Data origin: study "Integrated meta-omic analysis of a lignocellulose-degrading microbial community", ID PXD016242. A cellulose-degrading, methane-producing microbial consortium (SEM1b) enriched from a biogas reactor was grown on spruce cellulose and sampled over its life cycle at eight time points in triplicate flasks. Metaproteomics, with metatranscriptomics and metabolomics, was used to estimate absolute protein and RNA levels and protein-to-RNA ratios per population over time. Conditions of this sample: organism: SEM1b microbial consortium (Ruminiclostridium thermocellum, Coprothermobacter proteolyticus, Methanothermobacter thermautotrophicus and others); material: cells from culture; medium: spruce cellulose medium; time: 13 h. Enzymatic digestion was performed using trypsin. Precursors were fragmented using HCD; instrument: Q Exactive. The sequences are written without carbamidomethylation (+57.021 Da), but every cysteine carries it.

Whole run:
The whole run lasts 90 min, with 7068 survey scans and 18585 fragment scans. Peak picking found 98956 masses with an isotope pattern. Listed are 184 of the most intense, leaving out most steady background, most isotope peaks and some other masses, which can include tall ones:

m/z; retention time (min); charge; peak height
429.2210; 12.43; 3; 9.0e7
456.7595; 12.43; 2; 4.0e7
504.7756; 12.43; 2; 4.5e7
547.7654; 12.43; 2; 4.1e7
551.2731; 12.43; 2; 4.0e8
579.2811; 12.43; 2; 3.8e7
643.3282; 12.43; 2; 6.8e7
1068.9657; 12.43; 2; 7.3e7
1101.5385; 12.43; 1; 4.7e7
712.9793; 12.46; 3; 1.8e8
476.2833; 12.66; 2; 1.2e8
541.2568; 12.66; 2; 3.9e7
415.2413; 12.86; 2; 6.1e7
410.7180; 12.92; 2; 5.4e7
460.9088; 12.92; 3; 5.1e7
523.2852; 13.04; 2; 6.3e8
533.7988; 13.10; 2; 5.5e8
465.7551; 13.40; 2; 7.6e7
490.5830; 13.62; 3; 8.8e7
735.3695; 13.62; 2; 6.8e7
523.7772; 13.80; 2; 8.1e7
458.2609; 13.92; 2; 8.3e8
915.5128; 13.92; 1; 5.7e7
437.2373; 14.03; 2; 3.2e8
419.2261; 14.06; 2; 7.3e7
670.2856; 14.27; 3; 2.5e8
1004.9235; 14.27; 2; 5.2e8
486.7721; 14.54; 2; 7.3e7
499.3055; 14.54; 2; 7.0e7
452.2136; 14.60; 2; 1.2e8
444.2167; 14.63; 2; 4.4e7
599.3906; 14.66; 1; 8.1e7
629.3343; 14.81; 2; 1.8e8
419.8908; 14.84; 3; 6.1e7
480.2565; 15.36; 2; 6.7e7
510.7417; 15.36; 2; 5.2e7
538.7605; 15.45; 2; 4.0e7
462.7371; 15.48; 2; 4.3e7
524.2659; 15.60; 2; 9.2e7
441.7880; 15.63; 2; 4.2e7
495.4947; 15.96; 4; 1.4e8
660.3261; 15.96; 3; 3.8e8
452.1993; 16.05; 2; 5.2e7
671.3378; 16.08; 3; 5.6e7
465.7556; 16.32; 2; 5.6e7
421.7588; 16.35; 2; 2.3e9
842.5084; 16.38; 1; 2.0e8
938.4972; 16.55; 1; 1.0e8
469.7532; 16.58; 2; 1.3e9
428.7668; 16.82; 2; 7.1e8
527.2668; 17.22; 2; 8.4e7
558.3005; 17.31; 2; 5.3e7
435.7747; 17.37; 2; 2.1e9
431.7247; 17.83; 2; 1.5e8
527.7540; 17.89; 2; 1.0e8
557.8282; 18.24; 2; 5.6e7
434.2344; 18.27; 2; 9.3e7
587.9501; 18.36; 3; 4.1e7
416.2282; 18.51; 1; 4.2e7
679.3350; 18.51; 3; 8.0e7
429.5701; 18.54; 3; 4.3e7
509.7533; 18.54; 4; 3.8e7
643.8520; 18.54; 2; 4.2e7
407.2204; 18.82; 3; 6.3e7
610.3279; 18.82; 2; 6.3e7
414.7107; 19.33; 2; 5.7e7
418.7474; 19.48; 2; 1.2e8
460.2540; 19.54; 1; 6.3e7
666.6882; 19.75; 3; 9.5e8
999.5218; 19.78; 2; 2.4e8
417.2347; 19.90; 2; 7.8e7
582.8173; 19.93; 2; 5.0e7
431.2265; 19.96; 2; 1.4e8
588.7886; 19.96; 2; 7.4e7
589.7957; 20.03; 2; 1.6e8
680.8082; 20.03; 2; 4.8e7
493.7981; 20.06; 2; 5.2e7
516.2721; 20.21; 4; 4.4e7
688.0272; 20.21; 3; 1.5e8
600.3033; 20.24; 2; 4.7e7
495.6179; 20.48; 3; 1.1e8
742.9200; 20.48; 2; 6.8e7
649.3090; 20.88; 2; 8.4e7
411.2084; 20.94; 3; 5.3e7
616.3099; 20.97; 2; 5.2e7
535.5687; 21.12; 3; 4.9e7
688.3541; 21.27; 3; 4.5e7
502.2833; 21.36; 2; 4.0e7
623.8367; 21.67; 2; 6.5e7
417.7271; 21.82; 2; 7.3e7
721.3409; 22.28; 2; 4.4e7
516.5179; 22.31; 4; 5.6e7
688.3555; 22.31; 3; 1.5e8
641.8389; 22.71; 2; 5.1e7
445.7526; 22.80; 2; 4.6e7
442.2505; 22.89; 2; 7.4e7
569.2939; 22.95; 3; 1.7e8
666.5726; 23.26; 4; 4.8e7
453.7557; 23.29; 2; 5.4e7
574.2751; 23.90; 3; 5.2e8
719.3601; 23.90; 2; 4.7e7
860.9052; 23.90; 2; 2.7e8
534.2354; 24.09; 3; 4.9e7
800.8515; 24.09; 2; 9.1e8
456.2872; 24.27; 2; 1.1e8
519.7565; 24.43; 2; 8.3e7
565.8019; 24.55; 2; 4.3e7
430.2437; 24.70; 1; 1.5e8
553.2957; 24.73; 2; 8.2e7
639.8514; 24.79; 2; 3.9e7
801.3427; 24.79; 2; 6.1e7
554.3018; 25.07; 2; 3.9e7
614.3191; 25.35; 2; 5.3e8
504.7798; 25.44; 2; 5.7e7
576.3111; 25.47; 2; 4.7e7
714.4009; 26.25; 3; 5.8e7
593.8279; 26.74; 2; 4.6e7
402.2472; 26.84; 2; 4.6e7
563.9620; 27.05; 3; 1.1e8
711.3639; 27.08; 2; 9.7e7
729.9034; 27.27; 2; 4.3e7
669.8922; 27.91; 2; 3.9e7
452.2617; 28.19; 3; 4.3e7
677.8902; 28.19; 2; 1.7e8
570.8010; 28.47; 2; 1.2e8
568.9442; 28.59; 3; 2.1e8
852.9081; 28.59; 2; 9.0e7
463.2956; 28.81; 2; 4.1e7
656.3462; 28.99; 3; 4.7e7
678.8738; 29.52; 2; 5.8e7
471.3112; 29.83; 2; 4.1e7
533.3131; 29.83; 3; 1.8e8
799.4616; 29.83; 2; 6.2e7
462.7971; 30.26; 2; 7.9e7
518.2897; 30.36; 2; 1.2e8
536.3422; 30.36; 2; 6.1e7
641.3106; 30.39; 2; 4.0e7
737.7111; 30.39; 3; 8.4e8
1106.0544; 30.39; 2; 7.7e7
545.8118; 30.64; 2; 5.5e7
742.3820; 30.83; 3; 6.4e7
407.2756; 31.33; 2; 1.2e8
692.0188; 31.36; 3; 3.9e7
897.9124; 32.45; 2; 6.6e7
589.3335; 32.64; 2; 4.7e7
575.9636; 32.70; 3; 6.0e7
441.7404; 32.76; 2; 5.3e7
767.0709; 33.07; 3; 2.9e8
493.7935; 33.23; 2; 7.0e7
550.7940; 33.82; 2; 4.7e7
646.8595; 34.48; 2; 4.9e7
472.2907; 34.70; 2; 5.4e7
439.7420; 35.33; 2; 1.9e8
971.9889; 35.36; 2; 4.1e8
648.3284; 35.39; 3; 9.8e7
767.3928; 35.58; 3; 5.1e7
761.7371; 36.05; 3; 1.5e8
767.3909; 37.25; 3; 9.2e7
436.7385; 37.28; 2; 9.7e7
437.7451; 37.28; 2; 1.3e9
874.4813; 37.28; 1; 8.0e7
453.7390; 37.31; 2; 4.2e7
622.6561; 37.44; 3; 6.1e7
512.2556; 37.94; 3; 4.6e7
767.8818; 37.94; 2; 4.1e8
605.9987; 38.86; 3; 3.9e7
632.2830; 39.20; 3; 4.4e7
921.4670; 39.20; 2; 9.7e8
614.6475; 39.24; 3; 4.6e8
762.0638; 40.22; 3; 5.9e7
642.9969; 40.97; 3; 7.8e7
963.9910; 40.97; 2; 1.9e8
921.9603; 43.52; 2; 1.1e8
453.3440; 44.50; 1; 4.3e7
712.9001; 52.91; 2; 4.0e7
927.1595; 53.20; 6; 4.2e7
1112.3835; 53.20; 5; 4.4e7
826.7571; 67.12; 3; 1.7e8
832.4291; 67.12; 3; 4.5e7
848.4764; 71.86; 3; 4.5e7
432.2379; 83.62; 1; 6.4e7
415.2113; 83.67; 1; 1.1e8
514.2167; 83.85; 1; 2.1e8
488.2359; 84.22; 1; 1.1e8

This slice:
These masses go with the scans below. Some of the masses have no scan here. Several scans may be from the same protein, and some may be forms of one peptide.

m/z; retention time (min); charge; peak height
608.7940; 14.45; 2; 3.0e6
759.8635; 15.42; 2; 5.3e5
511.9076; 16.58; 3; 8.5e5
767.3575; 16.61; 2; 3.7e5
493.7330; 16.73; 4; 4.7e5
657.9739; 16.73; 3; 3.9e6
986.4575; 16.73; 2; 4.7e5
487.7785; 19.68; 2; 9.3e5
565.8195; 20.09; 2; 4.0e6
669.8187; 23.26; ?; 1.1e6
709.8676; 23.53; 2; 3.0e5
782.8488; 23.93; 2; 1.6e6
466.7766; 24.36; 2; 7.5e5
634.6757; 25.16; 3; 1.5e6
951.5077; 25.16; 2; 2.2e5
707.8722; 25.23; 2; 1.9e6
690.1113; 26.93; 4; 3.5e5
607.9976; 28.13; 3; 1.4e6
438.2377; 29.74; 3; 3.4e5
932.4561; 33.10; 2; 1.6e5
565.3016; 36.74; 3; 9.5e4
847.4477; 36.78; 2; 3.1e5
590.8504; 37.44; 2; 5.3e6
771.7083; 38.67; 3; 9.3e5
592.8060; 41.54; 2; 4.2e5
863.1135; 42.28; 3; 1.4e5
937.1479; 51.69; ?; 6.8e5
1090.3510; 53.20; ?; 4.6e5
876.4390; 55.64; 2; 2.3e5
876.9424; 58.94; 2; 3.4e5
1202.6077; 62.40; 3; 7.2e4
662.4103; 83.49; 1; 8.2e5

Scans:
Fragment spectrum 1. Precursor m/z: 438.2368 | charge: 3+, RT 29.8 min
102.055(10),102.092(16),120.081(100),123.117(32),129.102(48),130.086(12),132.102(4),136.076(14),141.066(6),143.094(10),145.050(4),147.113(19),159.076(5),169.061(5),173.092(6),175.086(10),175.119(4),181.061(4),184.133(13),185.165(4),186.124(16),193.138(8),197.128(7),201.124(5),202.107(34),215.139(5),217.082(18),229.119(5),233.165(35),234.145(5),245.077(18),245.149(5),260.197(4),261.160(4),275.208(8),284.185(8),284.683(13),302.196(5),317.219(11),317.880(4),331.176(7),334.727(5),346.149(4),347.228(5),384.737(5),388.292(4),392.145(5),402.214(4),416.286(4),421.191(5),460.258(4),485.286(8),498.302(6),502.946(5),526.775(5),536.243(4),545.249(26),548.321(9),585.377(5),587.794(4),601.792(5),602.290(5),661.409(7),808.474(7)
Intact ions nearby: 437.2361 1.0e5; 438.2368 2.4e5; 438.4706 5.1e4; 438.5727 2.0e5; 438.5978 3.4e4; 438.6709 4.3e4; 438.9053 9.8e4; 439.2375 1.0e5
Peak identities:
102.055: imm E
120.081: imm F
129.102: y1-18
130.086: y1-17
147.113: y1
233.165: a2
261.160: b2
275.208: y2
388.292: y3
392.145: DEF internal
402.214: CIK internal
421.191: FLC internal
460.258: y7-18^2
526.775: y8^2
548.321: y4
661.409: y5
808.474: y6
Peptide matches: {"FIDEFLCIKK": "99%"}
Protein: Uncharacterized protein (Cthe_2048, A3DH26, Acetivibrio thermocellus)

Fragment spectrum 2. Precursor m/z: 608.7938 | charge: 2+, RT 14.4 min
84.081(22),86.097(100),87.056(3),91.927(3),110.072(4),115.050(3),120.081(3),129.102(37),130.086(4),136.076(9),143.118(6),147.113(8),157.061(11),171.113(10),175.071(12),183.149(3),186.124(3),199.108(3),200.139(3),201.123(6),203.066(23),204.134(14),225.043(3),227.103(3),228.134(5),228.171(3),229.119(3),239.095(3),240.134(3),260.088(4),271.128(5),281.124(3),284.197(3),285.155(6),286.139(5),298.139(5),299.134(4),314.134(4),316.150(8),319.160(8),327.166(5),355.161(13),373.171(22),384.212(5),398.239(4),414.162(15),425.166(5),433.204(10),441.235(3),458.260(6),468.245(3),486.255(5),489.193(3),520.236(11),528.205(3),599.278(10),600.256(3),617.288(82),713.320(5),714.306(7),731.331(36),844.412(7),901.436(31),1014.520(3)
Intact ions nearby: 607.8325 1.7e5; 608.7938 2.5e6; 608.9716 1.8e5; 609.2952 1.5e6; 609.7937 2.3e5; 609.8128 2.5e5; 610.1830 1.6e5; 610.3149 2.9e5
Peak identities:
84.081: imm K-17
86.097: imm L/I
87.056: imm N
129.102: y1-18
130.086: y1-17
143.118: LG-28 internal
147.113: y1
171.113: LG internal
175.071: a2
186.124: y2-18
200.139: LN-28 internal
201.123: DL-28 internal
203.066: b2
204.134: y2
228.134: LN internal
229.119: DL internal
281.124: NPS-18 internal
284.197: LGL internal
285.155: GLN internal
286.139: DLG internal
298.139: b3-18
299.134: NPS internal
316.150: b3
319.160: y3
355.161: b4-18
373.171: b4
398.239: LGLN internal
414.162: PSND internal
433.204: y4
458.260: a5
468.245: b5-18
486.255: b5
520.236: y5
599.278: y6-18
600.256: y6-17
617.288: y6
713.320: y7-18
714.306: y7-17
731.331: y7
844.412: y8
901.436: y9
1014.520: y10
Peptide matches: {"SDLGLNPSNDGK": "99%"}
Protein: Ribosome-recycling factor (frr, A0A1H2YE40, Tepidimicrobium xylanilyticum)

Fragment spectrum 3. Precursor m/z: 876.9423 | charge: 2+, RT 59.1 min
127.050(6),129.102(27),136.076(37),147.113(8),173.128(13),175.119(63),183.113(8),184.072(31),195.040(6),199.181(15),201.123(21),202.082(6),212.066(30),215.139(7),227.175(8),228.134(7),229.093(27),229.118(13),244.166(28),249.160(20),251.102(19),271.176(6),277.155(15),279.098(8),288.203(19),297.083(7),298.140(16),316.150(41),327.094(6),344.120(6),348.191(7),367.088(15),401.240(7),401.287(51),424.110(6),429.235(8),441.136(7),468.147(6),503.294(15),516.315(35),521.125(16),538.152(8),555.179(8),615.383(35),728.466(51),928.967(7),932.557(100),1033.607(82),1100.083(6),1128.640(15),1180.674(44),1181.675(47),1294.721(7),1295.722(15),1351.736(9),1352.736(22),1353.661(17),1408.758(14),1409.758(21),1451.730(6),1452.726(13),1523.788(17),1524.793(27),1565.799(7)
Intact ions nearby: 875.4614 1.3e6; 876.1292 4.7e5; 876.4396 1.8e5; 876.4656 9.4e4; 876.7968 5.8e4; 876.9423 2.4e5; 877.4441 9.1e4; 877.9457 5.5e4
Peak identities:
175.119: y1
199.181: II-28 internal
201.123: DI-28 internal
212.066: b2-17
227.175: II internal
229.093: b2
229.118: DI internal
271.176: y2-17
288.203: y2
327.094: b3-17
344.120: b3
401.287: y3
441.136: b5-17
516.315: y4
555.179: b6-17
615.383: y5
728.466: y6
932.557: y8
1033.607: y9
1180.674: y10
1181.675: y10+i
1294.721: y11
1295.722: y11+i
1351.736: y12
1352.736: y12+i
1408.758: y13
1409.758: y13+i
1523.788: y14
1524.793: y14+i
Peptide matches: {"NNN(deam)GGNFTGFIVDIIR with an M+1 precursor": "90%"}
Protein: Uncharacterized protein (Cthe_2048, A3DH26, Acetivibrio thermocellus)

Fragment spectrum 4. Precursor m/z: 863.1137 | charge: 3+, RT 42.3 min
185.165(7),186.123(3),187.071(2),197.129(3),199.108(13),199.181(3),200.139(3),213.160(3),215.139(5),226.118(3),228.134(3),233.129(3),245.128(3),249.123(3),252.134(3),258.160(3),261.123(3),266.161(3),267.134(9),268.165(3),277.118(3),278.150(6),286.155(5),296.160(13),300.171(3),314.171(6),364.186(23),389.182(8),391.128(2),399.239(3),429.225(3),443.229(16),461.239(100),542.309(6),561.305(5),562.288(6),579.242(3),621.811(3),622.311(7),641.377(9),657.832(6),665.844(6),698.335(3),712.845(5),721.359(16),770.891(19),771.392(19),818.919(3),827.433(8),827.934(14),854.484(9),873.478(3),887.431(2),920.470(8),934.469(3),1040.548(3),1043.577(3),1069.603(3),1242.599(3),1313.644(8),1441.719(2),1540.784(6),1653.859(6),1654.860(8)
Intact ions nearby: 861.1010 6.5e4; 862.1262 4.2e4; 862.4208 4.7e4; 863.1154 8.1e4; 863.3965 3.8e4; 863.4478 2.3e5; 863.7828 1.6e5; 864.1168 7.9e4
Peak identities:
185.165: IV-28 internal
187.071: GE internal
199.108: TP internal
200.139: QV-28 internal
213.160: IV internal
228.134: QV internal
249.123: y2-18
258.160: WV-28 internal
266.161: b2
267.134: y2
278.150: TPP-18 internal
286.155: WV internal
296.160: TPP internal
300.171: IW internal
364.186: y3
399.239: VIW internal
429.225: b3
443.229: y4-18
461.239: y4
542.309: b4
562.288: y5
621.811: b11^2
641.377: b5
712.845: b13-17^2
721.359: b13^2
770.891: b14^2
771.392: b14^2+i
818.919: b15-17^2
827.433: b15^2
827.934: b15^2+i
854.484: b7
920.470: b16^2
934.469: y8
1040.548: b9
1242.599: b11
1313.644: b12
1441.719: b13
1540.784: b14
1653.859: b15
1654.860: b15+i
Peptide matches: {"KHYIVNVGESDAQVIWVSTPPTF": "99%"}
Protein: Cupin 2 conserved barrel domain protein (Cthe_0751, A3DDF7, Acetivibrio thermocellus)

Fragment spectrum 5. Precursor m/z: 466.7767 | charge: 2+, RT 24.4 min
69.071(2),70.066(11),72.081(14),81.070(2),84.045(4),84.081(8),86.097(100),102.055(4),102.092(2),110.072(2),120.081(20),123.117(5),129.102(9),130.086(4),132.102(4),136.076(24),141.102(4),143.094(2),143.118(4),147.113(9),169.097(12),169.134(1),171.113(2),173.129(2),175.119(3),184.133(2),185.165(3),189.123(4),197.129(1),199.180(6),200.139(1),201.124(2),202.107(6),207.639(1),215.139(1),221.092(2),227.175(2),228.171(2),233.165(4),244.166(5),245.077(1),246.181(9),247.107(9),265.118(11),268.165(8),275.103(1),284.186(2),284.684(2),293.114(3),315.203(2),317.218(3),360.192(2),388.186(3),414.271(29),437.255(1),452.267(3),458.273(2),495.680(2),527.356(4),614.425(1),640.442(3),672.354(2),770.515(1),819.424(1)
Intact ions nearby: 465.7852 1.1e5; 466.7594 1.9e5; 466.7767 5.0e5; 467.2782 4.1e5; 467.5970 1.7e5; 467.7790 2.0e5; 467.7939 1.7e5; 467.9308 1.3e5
Peak identities:
70.066: imm P
72.081: imm V
84.045: imm E-18
84.081: imm K-17
86.097: imm L/I
102.055: a1
129.102: y1-18
130.086: y1-17
136.076: imm Y
141.102: PA-28 internal
143.118: AV-28 internal
147.113: y1
169.097: PA internal
171.113: AV internal
199.180: LI-28 internal
207.639: y4^2
227.175: LI internal
228.171: y2-18
246.181: y2
265.118: a2
268.165: PAV internal
275.103: b2-18
293.114: b2
317.218: y3
388.186: b3-18
414.271: y4
527.356: y5
640.442: y6
Peptide matches: {"EYLIPAVK": "95%"}
Protein: Ribosome maturation factor RimM (rimM, A0A1H2YMP3, Tepidimicrobium xylanilyticum)

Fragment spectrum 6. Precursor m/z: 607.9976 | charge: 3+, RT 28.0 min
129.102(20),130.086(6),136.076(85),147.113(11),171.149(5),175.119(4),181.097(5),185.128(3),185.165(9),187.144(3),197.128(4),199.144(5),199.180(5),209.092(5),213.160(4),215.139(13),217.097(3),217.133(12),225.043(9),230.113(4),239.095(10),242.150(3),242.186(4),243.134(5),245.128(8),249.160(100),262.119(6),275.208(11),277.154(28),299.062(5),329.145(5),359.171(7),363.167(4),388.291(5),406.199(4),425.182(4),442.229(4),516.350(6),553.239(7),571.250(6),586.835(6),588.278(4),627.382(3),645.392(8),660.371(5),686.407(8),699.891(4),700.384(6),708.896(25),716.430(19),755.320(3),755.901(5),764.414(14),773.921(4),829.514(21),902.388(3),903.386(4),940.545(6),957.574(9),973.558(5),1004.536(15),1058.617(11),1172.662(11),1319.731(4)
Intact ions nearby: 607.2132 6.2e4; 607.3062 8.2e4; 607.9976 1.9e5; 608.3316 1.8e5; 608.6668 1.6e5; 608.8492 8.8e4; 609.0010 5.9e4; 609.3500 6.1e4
Peak identities:
129.102: y1-18
130.086: y1-17
136.076: imm Y
147.113: y1
185.128: LA internal
215.139: IE-28 internal
217.133: PF-28 internal
230.113: TQ internal
242.150: QL internal
242.186: LK internal
243.134: IE internal
245.128: PF internal
249.160: a2
262.119: FN internal
275.208: y2
277.154: b2
329.145: AEQ internal
359.171: PFN internal
363.167: FNT internal
388.291: y3
406.199: b3
442.229: QLAE internal
516.350: y4
586.835: y10^2
588.278: PFNTQ internal
627.382: y5-18
645.392: y5
660.371: y11^2
699.891: y12-18^2
700.384: y12-17^2
708.896: y12^2
716.430: y6
764.414: y13-18^2
829.514: y7
940.545: y8-17
957.574: y8
1058.617: y9
1172.662: y10
1319.731: y11
Peptide matches: {"YIEPFNTQLAEQLKK": "99%"}
Protein: Uncharacterized protein (Cthe_2048, A3DH26, Acetivibrio thermocellus)

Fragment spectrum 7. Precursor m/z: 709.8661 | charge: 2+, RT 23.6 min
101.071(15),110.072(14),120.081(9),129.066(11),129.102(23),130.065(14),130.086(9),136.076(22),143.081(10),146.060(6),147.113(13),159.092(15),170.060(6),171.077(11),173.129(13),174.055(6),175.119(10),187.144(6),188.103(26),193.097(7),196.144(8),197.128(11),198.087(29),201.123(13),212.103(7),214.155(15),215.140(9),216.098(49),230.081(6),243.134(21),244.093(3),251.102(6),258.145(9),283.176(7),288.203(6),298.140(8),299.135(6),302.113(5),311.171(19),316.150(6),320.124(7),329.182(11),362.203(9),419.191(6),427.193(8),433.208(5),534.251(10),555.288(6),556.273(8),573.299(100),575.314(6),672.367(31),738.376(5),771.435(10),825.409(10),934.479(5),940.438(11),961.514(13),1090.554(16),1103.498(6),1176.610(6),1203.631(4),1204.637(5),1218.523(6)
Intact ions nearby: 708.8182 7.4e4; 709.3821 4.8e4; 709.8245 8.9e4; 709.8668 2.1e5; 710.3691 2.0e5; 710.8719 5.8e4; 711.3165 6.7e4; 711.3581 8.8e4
Peak identities:
101.071: imm Q
129.102: y1-18
130.086: y1-17
147.113: y1
159.092: imm W
187.144: TI-28 internal
188.103: a2
197.128: VP internal
198.087: b2-18
212.103: PN internal
215.140: TI internal
216.098: b2
243.134: IE internal
258.145: y2-17
299.135: PNS internal
302.113: EW(kyn)-18 internal
311.171: b3-18
320.124: EW(kyn) internal
329.182: b3
362.203: y3
419.191: EW(kyn)V internal
427.193: PNSQ internal
433.208: IEW(kyn) internal
555.288: y5-18
556.273: y5-17
573.299: y5
672.367: y6
771.435: y7
961.514: y8
1090.554: y9
1203.631: y10
1204.637: y10+i
Peptide matches: {"NTIEW(kyn)VVPNSQK": "90%"}
Protein: Cupin 2 conserved barrel domain protein (Cthe_0751, A3DDF7, Acetivibrio thermocellus)

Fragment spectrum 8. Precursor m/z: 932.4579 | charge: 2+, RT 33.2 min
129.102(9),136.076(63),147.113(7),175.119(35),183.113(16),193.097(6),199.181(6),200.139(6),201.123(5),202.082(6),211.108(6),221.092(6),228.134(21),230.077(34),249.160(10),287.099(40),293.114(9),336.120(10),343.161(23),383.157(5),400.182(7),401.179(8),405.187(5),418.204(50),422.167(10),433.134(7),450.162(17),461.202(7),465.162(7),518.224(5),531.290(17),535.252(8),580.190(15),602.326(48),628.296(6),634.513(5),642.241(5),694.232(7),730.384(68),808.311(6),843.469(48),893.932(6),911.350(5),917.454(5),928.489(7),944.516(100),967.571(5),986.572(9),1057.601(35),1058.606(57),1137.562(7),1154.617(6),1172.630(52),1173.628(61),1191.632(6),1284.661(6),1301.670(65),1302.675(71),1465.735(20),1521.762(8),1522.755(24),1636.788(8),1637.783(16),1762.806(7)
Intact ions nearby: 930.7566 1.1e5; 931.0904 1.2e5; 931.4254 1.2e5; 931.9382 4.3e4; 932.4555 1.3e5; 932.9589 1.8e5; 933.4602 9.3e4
Peak identities:
136.076: imm Y
175.119: y1
193.097: GY-28 internal
200.139: a2
202.082: ND-28 internal
211.108: b2-17
221.092: GY internal
228.134: b2
230.077: ND internal
287.099: NDG internal
293.114: YE internal
336.120: DGY internal
343.161: b3
383.157: b4-17
400.182: b4
401.179: y3-17
418.204: y3
450.162: NDGY internal
465.162: DGYE internal
531.290: y4
602.326: y5
730.384: y6
843.469: y7
944.516: y8
1057.601: y9
1154.617: y10-18
1172.630: y10
1173.628: y10+i
1301.670: y11
1302.675: y11+i
1521.762: y13
1636.788: y14
1637.783: y14+i
Peptide matches: {"INDGYEDITIQAINER": "99%"}
Protein: Pseudaminic acid biosynthesis N-acetyl transferase (Cthe_2228, A3DHK1, Acetivibrio thermocellus)

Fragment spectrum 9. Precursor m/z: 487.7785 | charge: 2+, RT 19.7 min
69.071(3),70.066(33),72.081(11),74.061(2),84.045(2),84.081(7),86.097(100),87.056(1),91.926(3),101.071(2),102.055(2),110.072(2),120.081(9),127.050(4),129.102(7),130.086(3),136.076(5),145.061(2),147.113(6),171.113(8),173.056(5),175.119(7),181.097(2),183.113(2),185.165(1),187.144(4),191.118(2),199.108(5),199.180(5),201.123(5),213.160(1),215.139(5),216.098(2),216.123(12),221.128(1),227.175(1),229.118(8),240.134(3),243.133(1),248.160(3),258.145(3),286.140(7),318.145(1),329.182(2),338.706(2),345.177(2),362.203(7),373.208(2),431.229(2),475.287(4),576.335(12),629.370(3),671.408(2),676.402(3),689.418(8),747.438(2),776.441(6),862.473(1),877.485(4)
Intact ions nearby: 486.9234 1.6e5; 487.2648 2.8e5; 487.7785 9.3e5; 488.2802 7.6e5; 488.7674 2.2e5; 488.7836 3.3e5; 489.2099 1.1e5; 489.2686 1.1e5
Peak identities:
74.061: imm T
84.081: imm K-17
86.097: imm L/I
87.056: imm N
129.102: y1-18
130.086: y1-17
145.061: a2
147.113: y1
173.056: b2
187.144: LT-28 internal
199.180: IL-28 internal
201.123: DI-28 internal
215.139: LT internal
216.098: NT internal
227.175: IL internal
229.118: DI internal
248.160: y2
258.145: a3
286.140: b3
329.182: TIN internal
345.177: y3-17
362.203: y3
475.287: y4
576.335: y5
671.408: y6-18
689.418: y6
Peptide matches: {"GDILTINTK": "98%"}
Protein: Type IV pilus assembly PilZ (Cthe_0733, A3DDD9, Acetivibrio thermocellus)

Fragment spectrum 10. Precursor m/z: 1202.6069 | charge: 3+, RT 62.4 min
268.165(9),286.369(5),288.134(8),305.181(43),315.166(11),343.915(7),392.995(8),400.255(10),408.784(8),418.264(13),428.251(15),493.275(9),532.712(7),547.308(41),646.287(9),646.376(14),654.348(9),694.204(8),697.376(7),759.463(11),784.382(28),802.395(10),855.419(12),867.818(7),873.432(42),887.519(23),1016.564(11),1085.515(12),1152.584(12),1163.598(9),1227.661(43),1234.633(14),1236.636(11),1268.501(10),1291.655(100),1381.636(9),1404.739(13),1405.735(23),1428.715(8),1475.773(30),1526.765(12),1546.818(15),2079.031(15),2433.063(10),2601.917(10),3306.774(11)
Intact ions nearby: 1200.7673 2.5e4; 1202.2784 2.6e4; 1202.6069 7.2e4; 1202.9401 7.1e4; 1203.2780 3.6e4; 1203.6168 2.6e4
Peak identities: no assignments
Peptide matches: none found

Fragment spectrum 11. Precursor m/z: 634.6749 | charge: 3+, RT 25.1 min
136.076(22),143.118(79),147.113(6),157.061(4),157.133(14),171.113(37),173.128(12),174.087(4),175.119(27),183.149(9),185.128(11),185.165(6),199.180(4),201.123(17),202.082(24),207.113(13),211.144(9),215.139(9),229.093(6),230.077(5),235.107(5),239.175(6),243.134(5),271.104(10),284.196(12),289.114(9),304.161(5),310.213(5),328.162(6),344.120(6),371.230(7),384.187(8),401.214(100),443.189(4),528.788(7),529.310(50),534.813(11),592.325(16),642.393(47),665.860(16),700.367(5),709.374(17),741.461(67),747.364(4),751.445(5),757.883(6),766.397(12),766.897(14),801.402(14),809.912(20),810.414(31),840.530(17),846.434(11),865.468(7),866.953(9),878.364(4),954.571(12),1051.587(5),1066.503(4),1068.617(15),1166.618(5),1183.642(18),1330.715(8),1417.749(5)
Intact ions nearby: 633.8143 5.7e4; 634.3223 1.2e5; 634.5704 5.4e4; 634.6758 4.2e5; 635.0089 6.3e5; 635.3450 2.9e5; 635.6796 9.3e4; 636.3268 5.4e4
Peak identities:
143.118: a2
171.113: b2
173.128: IS-28 internal
174.087: SN-28 internal
175.119: y1
201.123: IS internal
202.082: SN internal
207.113: SF-28 internal
229.093: NN internal
230.077: DN internal
235.107: SF internal
271.104: SNS-18 internal
284.196: b3
289.114: SNS internal
304.161: y2
328.162: NNV internal
344.120: DNN internal
371.230: b4
384.187: y3-17
401.214: y3
443.189: DNNV internal
529.310: y4
534.813: y9^2
592.325: y10^2
642.393: y5
665.860: y11^2
700.367: y12-18^2
709.374: y12^2
741.461: y6
757.883: y13-17^2
766.397: y13^2
766.897: y13^2+i
801.402: y14-17^2
809.912: y14^2
810.414: y14^2+i
840.530: y7
954.571: y8
1051.587: y9-17
1068.617: y9
1166.618: y10-17
1183.642: y10
1330.715: y11
1417.749: y12
Peptide matches: {"GIISNSFDNNVVIKPER": "99%"}
Protein: Type IV pilus assembly PilZ (Cthe_0733, A3DDD9, Acetivibrio thermocellus)

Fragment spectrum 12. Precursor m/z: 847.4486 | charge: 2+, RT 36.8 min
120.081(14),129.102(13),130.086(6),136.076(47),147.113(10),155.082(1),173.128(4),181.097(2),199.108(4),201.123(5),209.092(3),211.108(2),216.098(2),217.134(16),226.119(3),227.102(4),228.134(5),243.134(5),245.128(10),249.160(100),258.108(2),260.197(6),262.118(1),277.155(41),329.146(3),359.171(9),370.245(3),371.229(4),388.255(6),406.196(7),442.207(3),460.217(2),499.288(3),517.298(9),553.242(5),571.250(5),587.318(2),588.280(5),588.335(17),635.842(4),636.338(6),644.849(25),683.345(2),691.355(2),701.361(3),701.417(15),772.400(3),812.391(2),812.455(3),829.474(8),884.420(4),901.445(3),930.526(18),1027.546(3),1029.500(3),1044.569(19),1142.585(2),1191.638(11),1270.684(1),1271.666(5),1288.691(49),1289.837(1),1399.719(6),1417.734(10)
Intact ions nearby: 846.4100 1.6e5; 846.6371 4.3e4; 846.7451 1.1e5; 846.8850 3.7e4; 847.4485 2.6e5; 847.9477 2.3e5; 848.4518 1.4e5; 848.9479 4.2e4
Relative to scan 6, this peptide measures about 128.09 Da lighter. Shared peaks include scan 6's b2, b3 and y1. Shifted by that mass: that scan's y3 to 260.197 (y2 here), y4 to 388.255 (y3 here), y5 to 517.298 (y4 here), y6 to 588.335 (y5 here), y7 to 701.417 (y6 here).
Peak identities:
120.081: imm F
129.102: y1-18
130.086: y1-17
136.076: imm Y
147.113: y1
199.108: EP-28 internal
209.092: EP-18 internal
216.098: NT internal
217.134: PF-28 internal
227.102: EP internal
243.134: IE internal
245.128: PF internal
249.160: a2
258.108: EQ internal
260.197: y2
262.118: FN internal
277.155: b2
329.146: AEQ internal
359.171: PFN internal
370.245: y3-18
371.229: y3-17
388.255: y3
406.196: b3
460.217: PFNT internal
499.288: y4-18
517.298: y4
587.318: y10-18^2
588.280: PFNTQ internal
588.335: y5
635.842: y11-18^2
636.338: y11-17^2
644.849: y11^2
701.361: PFNTQL internal
701.417: y6
812.455: y7-17
829.474: y7
930.526: y8
1027.546: y9-17
1044.569: y9
1191.638: y10
1270.684: y11-18
1271.666: y11-17
1288.691: y11
1399.719: y12-18
1417.734: y12
Peptide matches: {"YIEPFNTQLAEQLK": "99%"}
Protein: Uncharacterized protein (Cthe_2048, A3DH26, Acetivibrio thermocellus)

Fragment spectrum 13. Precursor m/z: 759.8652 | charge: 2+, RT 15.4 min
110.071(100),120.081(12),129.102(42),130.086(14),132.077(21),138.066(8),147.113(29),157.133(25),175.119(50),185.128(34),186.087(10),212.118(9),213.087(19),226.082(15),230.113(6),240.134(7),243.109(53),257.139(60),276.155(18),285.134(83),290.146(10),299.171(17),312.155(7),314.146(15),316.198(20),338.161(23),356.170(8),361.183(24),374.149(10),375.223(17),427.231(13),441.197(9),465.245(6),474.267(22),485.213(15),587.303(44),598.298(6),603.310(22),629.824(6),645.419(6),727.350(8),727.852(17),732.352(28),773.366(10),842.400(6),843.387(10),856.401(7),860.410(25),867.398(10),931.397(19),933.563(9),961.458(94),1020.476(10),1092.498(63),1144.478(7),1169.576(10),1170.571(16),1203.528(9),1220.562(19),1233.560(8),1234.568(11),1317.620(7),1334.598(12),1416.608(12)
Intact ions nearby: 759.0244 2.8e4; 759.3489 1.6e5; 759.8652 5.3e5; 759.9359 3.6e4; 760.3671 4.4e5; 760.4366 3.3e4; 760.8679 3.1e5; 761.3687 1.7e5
Peak identities:
157.133: a2
175.119: y1
185.128: b2
290.146: y2
299.171: b3
314.146: ANQ internal
361.183: y3
374.149: NQM internal
427.231: b4
474.267: y4
603.310: y5
732.352: y6
842.400: y7-18
843.387: y7-17
860.410: y7
961.458: y8
1092.498: y9
1203.528: y10-17
1220.562: y10
1334.598: y11
Peptide matches: {"IANQMTQEELADR": "99%"}
Protein: Cupin 2 conserved barrel domain protein (Cthe_0751, A3DDF7, Acetivibrio thermocellus)

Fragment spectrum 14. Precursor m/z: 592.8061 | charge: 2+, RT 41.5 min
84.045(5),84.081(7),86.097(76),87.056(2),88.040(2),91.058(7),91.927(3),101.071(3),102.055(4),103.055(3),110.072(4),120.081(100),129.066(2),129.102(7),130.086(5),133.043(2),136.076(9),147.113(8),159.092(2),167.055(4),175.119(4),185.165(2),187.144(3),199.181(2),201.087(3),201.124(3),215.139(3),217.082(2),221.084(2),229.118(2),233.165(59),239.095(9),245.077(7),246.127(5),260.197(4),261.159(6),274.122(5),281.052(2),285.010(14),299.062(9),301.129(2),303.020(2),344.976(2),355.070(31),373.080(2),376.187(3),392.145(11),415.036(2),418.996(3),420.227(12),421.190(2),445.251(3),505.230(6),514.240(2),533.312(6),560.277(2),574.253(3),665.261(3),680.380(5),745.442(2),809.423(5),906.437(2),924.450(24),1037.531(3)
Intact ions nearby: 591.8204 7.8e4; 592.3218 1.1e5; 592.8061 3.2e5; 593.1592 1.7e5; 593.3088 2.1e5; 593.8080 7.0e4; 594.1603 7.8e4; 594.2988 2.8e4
Compared with scan 1, this peptide measures about 128.09 Da lighter. Shared peaks include that scan's b2 and y1. Moved by the same mass: that scan's y3 to 260.197 (y2 here), y4 to 420.227 (y3 here), y5 to 533.312 (y4 here), y6 to 680.380 (y5 here).
Peak identities:
84.045: imm E-18
84.081: imm K-17
86.097: imm L/I
88.040: imm D
102.055: imm E
120.081: imm F
129.102: y1-18
130.086: y1-17
133.043: imm C(cam)
147.113: y1
201.124: ID-28 internal
217.082: DE-28 internal
229.118: ID internal
233.165: a2
245.077: DE internal
246.127: LC-28 internal
260.197: y2
261.159: b2
274.122: LC internal
376.187: b3
392.145: DEF internal
420.227: y3
421.190: FLC internal
505.230: b4
533.312: y4
680.380: y5
809.423: y6
906.437: y7-18
924.450: y7
1037.531: y8
Peptide matches: {"FIDEFLCIK": "99%"}
Protein: Uncharacterized protein (Cthe_2048, A3DH26, Acetivibrio thermocellus)

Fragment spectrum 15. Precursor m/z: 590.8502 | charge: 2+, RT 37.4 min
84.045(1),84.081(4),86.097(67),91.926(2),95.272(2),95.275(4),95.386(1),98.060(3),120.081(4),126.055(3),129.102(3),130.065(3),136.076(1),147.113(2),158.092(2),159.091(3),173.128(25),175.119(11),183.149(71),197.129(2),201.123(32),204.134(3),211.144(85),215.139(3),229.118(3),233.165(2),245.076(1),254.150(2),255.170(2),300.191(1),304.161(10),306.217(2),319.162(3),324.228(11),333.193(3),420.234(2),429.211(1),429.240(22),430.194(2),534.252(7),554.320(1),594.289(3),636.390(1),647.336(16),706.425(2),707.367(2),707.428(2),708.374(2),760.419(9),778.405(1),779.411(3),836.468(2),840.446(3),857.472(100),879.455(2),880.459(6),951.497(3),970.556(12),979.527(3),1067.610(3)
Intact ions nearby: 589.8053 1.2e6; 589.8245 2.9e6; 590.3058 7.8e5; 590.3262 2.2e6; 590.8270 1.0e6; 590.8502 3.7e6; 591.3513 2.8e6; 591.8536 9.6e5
Peak identities:
84.045: imm E-18
86.097: imm L/I
158.092: y1-17
175.119: y1
183.149: a2
197.129: LT-18 internal
211.144: b2
215.139: LT internal
304.161: y2
306.217: b3-18
324.228: b3
420.234: y7-18^2
429.240: y7^2
534.252: y4
554.320: PLLTE internal
647.336: y5
760.419: y6
840.446: y7-17
857.472: y7
970.556: y8
1067.610: y9
Peptide matches: {"LPIPLLTEER": "99%"}
Protein: Ribosome-recycling factor (frr, A0A1H2YE40, Tepidimicrobium xylanilyticum)

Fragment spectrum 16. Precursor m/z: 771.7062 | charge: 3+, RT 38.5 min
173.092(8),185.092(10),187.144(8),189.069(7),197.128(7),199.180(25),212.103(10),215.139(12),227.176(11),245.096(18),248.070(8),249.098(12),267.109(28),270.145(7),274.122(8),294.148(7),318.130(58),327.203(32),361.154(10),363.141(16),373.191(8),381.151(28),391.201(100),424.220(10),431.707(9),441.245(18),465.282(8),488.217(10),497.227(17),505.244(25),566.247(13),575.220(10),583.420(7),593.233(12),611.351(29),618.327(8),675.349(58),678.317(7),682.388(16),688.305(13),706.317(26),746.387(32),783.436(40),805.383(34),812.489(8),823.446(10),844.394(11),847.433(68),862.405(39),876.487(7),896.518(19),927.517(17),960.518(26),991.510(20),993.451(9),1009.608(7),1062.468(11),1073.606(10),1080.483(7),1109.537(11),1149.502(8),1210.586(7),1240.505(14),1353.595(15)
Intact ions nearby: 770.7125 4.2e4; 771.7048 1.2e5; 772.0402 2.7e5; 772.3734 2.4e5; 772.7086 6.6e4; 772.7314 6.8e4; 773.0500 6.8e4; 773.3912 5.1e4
Peak identities: no assignments
Peptide matches: no confident match

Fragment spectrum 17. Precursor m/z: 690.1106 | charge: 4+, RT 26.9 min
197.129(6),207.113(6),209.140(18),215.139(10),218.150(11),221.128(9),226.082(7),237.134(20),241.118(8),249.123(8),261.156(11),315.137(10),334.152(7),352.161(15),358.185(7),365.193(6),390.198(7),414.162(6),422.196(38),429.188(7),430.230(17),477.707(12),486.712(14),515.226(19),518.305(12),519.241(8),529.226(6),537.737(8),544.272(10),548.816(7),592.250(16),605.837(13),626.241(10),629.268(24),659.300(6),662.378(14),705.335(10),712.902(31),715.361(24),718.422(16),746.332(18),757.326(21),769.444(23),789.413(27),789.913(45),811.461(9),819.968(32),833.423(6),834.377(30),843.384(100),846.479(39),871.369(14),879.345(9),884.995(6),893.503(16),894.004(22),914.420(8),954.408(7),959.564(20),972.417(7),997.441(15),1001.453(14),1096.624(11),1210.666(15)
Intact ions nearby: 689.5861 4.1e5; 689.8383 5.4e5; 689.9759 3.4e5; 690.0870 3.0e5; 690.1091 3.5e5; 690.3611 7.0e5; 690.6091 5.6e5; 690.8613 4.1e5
Peak identities:
197.129: TL-18 internal
209.140: a2
215.139: TL internal
221.128: TF-28 internal
237.134: b2
249.123: TF internal
315.137: b5^2
334.152: b3-18
352.161: b3
365.193: INH internal
430.230: QSIT internal
477.707: b8-18^2
486.712: b8^2
515.226: b4
518.305: y4
548.816: y9^2
605.837: y10^2
629.268: b5
662.378: y11^2
712.902: y12^2
718.422: y6
757.326: b6
769.444: y13^2
811.461: y14-17^2
819.968: y14^2
846.479: y7
871.369: b7
884.995: y15-17^2
893.503: y15^2
894.004: y15^2+i
954.408: b8-18
959.564: y8
972.417: b8
1096.624: y9
1210.666: y10
Peptide matches: {"HVDYNQNTFTLTINHIQSITNKR": "99%"}
Protein: Type IV pilus assembly PilZ (Cthe_0733, A3DDD9, Acetivibrio thermocellus)

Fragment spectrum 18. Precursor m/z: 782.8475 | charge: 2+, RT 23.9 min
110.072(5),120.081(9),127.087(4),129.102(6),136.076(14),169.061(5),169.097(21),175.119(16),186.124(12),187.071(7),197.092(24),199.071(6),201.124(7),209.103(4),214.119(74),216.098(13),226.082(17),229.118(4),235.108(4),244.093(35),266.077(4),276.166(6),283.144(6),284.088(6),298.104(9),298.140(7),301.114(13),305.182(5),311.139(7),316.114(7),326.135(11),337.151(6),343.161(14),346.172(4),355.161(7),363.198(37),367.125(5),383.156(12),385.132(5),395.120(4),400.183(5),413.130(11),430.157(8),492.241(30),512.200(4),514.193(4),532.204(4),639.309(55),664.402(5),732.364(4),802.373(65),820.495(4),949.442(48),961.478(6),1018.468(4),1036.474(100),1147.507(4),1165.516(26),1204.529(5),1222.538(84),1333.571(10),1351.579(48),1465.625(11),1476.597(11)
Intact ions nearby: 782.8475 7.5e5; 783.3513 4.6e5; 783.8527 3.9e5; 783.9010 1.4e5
Peak identities:
120.081: imm F
136.076: imm Y
169.061: EG-18 internal
175.119: y1
186.124: a2
187.071: EG internal
197.092: b2-17
214.119: b2
216.098: NE-28 internal
226.082: NE-18 internal
235.108: SF internal
244.093: NE internal
276.166: y2
283.144: FY-28 internal
298.104: EGE-18 internal
301.114: NEG internal
311.139: FY internal
316.114: EGE internal
326.135: b3-17
343.161: b3
346.172: y3-17
363.198: y3
383.156: b4-17
400.183: b4
430.157: NEGE internal
492.241: y4
512.200: b5-17
639.309: y5
802.373: y6
949.442: y7
1018.468: y8-18
1036.474: y8
1147.507: y9-18
1165.516: y9
1204.529: y10-18
1222.538: y10
1333.571: y11-18
1351.579: y11
1465.625: y12
Peptide matches: {"VNEGESFYFESTR": "99%"}
Protein: Cupin 2 conserved barrel domain protein (Cthe_0751, A3DDF7, Acetivibrio thermocellus)

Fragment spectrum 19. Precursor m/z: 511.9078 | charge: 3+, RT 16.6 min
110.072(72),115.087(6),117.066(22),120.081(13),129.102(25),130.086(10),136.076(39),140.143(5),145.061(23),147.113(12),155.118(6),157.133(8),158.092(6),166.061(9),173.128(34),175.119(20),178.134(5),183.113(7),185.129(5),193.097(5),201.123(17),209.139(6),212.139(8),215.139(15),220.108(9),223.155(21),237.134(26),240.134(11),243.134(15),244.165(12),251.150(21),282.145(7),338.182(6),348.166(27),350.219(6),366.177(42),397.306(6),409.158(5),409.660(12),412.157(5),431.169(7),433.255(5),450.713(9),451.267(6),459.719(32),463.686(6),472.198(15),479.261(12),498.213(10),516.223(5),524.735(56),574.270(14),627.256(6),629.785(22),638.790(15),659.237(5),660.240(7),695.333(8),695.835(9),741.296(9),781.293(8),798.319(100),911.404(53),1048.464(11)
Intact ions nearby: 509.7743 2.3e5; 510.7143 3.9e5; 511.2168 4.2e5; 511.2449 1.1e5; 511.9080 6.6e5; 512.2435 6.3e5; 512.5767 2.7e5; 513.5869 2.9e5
Peak identities:
110.072: imm H
117.066: a2
136.076: imm Y
145.061: b2
158.092: y1-17
173.128: SI-28 internal
175.119: y1
183.113: SI-18 internal
201.123: SI internal
209.139: VH-28 internal
215.139: IE-28 internal
223.155: HI-28 internal
237.134: VH internal
240.134: b3-18
243.134: IE internal
251.150: HI internal
338.182: y2
348.166: EVH-18 internal
350.219: VHI internal
366.177: EVH internal
479.261: IEVH internal
498.213: y3
516.223: y8-17^2
524.735: y8^2
574.270: y9^2
627.256: y4
629.785: y10-18^2
638.790: y10^2
695.333: y11^2
695.835: y11^2+i
741.296: y5
781.293: y6-17
798.319: y6
911.404: y7
1048.464: y8
Peptide matches: {"GSIEVHIGNECYR": "99%"}
Protein: Cupin 2 conserved barrel domain protein (Cthe_0751, A3DDF7, Acetivibrio thermocellus)

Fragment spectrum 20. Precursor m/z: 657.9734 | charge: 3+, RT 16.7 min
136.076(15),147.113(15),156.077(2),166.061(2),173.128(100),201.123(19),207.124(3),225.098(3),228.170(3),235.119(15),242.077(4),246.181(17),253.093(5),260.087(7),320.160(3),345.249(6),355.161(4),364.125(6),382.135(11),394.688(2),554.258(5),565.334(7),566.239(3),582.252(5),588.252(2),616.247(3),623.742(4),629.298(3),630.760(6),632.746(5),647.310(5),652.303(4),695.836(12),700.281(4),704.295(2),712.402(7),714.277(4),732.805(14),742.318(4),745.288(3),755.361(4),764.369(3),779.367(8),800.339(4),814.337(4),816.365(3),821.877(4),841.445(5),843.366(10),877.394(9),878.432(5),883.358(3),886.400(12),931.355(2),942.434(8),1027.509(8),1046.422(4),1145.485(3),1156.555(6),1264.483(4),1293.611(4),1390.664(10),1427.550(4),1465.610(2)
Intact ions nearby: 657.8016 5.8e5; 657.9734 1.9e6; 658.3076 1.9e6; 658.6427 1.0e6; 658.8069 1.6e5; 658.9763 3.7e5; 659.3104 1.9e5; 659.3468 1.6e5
Peak identities:
136.076: imm Y
147.113: y1
173.128: y3^2
201.123: b2
207.124: HP-28 internal
225.098: DH-28 internal
228.170: y2-18
235.119: HP internal
246.181: y2
253.093: DH internal
320.160: GYV internal
345.249: y3
364.125: EDH-18 internal
382.135: EDH internal
554.258: a5
565.334: y5
566.239: b10^2
582.252: b5
630.760: b11^2
647.310: y11^2
652.303: p-17^3
695.836: y12^2
704.295: b12^2
712.402: y6
732.805: b13^2
755.361: y13-18^2
764.369: y13^2
814.337: b14^2
816.365: b7
821.877: y14^2
841.445: y7
877.394: y15-18^2
886.400: y15^2
1027.509: y9
1156.555: y10
1293.611: y11
1390.664: y12
Peptide matches: {"SLEDHPHEGEEFGYVVK": "99%"}
Protein: Cupin 2 conserved barrel domain protein (Cthe_0751, A3DDF7, Acetivibrio thermocellus)

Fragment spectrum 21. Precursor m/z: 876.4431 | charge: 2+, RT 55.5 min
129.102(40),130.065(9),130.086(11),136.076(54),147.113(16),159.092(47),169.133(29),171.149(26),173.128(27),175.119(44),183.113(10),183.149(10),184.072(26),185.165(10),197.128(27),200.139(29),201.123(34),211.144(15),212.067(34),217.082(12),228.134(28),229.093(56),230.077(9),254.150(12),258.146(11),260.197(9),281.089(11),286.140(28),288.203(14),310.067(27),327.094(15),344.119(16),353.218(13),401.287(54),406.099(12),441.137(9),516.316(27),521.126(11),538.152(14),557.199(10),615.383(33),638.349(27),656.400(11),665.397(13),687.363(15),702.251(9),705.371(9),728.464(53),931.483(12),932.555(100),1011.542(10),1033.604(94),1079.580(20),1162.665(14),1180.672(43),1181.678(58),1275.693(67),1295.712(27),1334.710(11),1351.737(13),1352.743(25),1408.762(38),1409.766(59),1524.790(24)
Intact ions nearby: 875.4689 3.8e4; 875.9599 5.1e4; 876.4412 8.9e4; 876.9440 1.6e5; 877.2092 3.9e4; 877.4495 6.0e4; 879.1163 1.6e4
Peak identities:
175.119: y1
212.067: b2-17
229.093: b2
230.077: NN(deam) internal
288.203: y2
327.094: b3-17
344.119: b3
401.287: y3
441.137: b5-17
516.316: y4
615.383: y5
702.251: b7-17
728.464: y6
932.555: y8
1033.604: y9
1162.665: y10-18
1180.672: y10
1181.678: y10+i
1334.710: y12-17
1351.737: y12
1408.762: y13
1409.766: y13+i
Peptide matches: {"NNN(deam)GGNFTGFIVDIIR": "98%"}
Protein: Uncharacterized protein (Cthe_2048, A3DH26, Acetivibrio thermocellus)

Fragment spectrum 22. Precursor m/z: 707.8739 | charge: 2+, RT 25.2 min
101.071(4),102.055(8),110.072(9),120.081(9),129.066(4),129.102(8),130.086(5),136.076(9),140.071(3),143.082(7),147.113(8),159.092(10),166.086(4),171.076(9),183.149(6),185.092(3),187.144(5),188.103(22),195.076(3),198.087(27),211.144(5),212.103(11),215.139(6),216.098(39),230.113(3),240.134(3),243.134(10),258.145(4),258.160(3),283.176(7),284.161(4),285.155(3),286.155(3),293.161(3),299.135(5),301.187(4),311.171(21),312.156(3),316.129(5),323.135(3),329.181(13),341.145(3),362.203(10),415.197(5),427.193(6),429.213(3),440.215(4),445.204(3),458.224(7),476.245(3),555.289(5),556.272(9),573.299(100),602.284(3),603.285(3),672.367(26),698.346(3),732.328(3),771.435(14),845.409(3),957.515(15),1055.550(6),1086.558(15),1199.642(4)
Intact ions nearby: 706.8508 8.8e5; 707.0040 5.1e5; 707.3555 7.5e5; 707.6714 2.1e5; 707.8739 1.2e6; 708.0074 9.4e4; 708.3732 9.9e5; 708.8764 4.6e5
Compared with scan 7, this peptide measures about 3.98 Da lighter. Recurring here: that scan's b2, b3, y1, y3, y5, y6 and y7. Moved by the same mass: that scan's y8 to 957.515, y9 to 1086.558, y10 to 1199.642.
Peak identities:
101.071: imm Q
102.055: imm E
129.102: y1-18
130.086: y1-17
147.113: y1
159.092: imm W
187.144: TI-28 internal
188.103: a2
198.087: b2-18
212.103: PN internal
215.139: TI internal
216.098: b2
243.134: IE internal
258.145: y2-17
258.160: WV-28 internal
286.155: WV internal
299.135: PNS internal
301.187: a3
311.171: b3-18
312.156: b3-17
316.129: EW internal
329.181: b3
362.203: y3
415.197: EWV internal
427.193: PNSQ internal
429.213: IEW internal
440.215: b4-18
458.224: b4
476.245: y4
555.289: y5-18
556.272: y5-17
573.299: y5
672.367: y6
771.435: y7
957.515: y8
1086.558: y9
1199.642: y10
Peptide matches: {"NTIEWVVPNSQK": "99%"}
Protein: Cupin 2 conserved barrel domain protein (Cthe_0751, A3DDF7, Acetivibrio thermocellus)

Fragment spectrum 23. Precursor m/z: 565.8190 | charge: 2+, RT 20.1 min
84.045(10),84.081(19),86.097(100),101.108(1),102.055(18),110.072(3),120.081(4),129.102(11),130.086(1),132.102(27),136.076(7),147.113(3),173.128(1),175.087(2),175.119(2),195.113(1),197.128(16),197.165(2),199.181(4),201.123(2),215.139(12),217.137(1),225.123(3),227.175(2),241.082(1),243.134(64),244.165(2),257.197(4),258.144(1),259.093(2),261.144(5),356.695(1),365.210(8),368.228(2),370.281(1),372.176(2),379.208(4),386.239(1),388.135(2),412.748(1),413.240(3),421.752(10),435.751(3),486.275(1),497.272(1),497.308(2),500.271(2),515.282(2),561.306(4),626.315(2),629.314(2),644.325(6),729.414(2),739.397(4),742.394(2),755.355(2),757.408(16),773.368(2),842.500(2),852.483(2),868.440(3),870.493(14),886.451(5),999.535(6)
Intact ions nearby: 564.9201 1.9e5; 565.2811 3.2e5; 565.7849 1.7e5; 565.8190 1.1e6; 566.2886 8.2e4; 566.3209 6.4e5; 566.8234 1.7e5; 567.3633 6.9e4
Peak identities:
84.045: imm E-18
84.081: imm K-17
86.097: imm L/I
101.108: a1
102.055: imm E
132.102: y1
199.181: LL-28 internal
227.175: LL internal
241.082: EE-18 internal
243.134: y2-18
257.197: b2
258.144: b4^2
259.093: EE internal
261.144: y2
368.228: b3-18
372.176: EEL internal
379.208: b6^2
386.239: b3
388.135: EEE internal
435.751: b7^2
497.272: b4-18
500.271: b8^2
515.282: b4
626.315: b5-18
644.325: b5
729.414: a6
739.397: b6-18
757.408: b6
842.500: a7
852.483: b7-18
870.493: b7
999.535: b8
Peptide matches: {"KKEEELLEI": "99%"}
Protein: Ribosome-recycling factor (frr, A0A1H2YE40, Tepidimicrobium xylanilyticum)

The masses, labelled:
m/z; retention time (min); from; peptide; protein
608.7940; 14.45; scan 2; SDLGLNPSNDGK; frr
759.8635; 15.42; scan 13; IANQMTQEELADR; Cupin 2 conserved barrel domain protein (A3DDF7)
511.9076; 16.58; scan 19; GSIEVHIGNECYR; Cupin 2 conserved barrel domain protein (A3DDF7)
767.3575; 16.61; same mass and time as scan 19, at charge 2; GSIEVHIGNECYR; Cupin 2 conserved barrel domain protein (A3DDF7)
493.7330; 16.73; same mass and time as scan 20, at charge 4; SLEDHPHEGEEFGYVVK; Cupin 2 conserved barrel domain protein (A3DDF7)
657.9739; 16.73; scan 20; SLEDHPHEGEEFGYVVK; Cupin 2 conserved barrel domain protein (A3DDF7)
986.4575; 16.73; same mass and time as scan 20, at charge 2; SLEDHPHEGEEFGYVVK; Cupin 2 conserved barrel domain protein (A3DDF7)
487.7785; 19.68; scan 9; GDILTINTK; Type IV pilus assembly PilZ (A3DDD9)
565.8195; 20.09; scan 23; KKEEELLEI; frr
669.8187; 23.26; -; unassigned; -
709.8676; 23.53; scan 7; NTIEW(kyn)VVPNSQK; Cupin 2 conserved barrel domain protein (A3DDF7)
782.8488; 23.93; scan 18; VNEGESFYFESTR; Cupin 2 conserved barrel domain protein (A3DDF7)
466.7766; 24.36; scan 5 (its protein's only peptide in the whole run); EYLIPAVK; rimM (rests on one peptide)
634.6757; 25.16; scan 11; GIISNSFDNNVVIKPER; Type IV pilus assembly PilZ (A3DDD9)
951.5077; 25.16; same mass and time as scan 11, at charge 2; GIISNSFDNNVVIKPER; Type IV pilus assembly PilZ (A3DDD9)
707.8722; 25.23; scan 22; NTIEWVVPNSQK; Cupin 2 conserved barrel domain protein (A3DDF7)
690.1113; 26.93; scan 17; HVDYNQNTFTLTINHIQSITNKR; Type IV pilus assembly PilZ (A3DDD9)
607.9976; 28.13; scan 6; YIEPFNTQLAEQLKK; Uncharacterized protein (A3DH26)
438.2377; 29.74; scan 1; FIDEFLCIKK; Uncharacterized protein (A3DH26)
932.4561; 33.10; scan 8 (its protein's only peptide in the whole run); INDGYEDITIQAINER; Pseudaminic acid biosynthesis N-acetyl transferase (A3DHK1) (rests on one peptide)
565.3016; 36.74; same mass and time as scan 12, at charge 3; YIEPFNTQLAEQLK; Uncharacterized protein (A3DH26)
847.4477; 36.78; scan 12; YIEPFNTQLAEQLK; Uncharacterized protein (A3DH26)
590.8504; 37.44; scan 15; LPIPLLTEER; frr
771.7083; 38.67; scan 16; unassigned; -
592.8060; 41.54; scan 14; FIDEFLCIK; Uncharacterized protein (A3DH26)
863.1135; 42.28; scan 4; KHYIVNVGESDAQVIWVSTPPTF; Cupin 2 conserved barrel domain protein (A3DDF7)
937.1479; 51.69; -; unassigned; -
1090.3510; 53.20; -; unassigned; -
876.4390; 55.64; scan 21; NNN(deam)GGNFTGFIVDIIR; Uncharacterized protein (A3DH26)
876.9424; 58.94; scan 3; NNN(deam)GGNFTGFIVDIIR with an M+1 precursor; Uncharacterized protein (A3DH26)
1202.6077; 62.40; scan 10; unassigned; -
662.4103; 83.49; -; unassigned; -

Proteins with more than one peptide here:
- Scans 1, 3, 6, 12, 14 and 21: 5 peptides of Uncharacterized protein (Cthe_2048, A3DH26, Acetivibrio thermocellus). These scans cover residues 19-34, 78-87 and 154-168 of its 173 residues.
- Scans 2, 15 and 23: 3 peptides of Ribosome-recycling factor (frr, A0A1H2YE40, Tepidimicrobium xylanilyticum). These scans cover residues 85-96, 100-109 and 177-185 of its 185 residues.
- Scans 4, 7, 13, 18, 19, 20 and 22: 6 peptides of Cupin 2 conserved barrel domain protein (Cthe_0751, A3DDF7, Acetivibrio thermocellus). These scans cover residues 12-24, 87-98 and 114-179 of its 179 residues.
- Scans 9, 11 and 17: 3 peptides of Type IV pilus assembly PilZ (Cthe_0733, A3DDD9, Acetivibrio thermocellus). These scans cover residues 22-38, 70-92 and 135-143 of its 218 residues.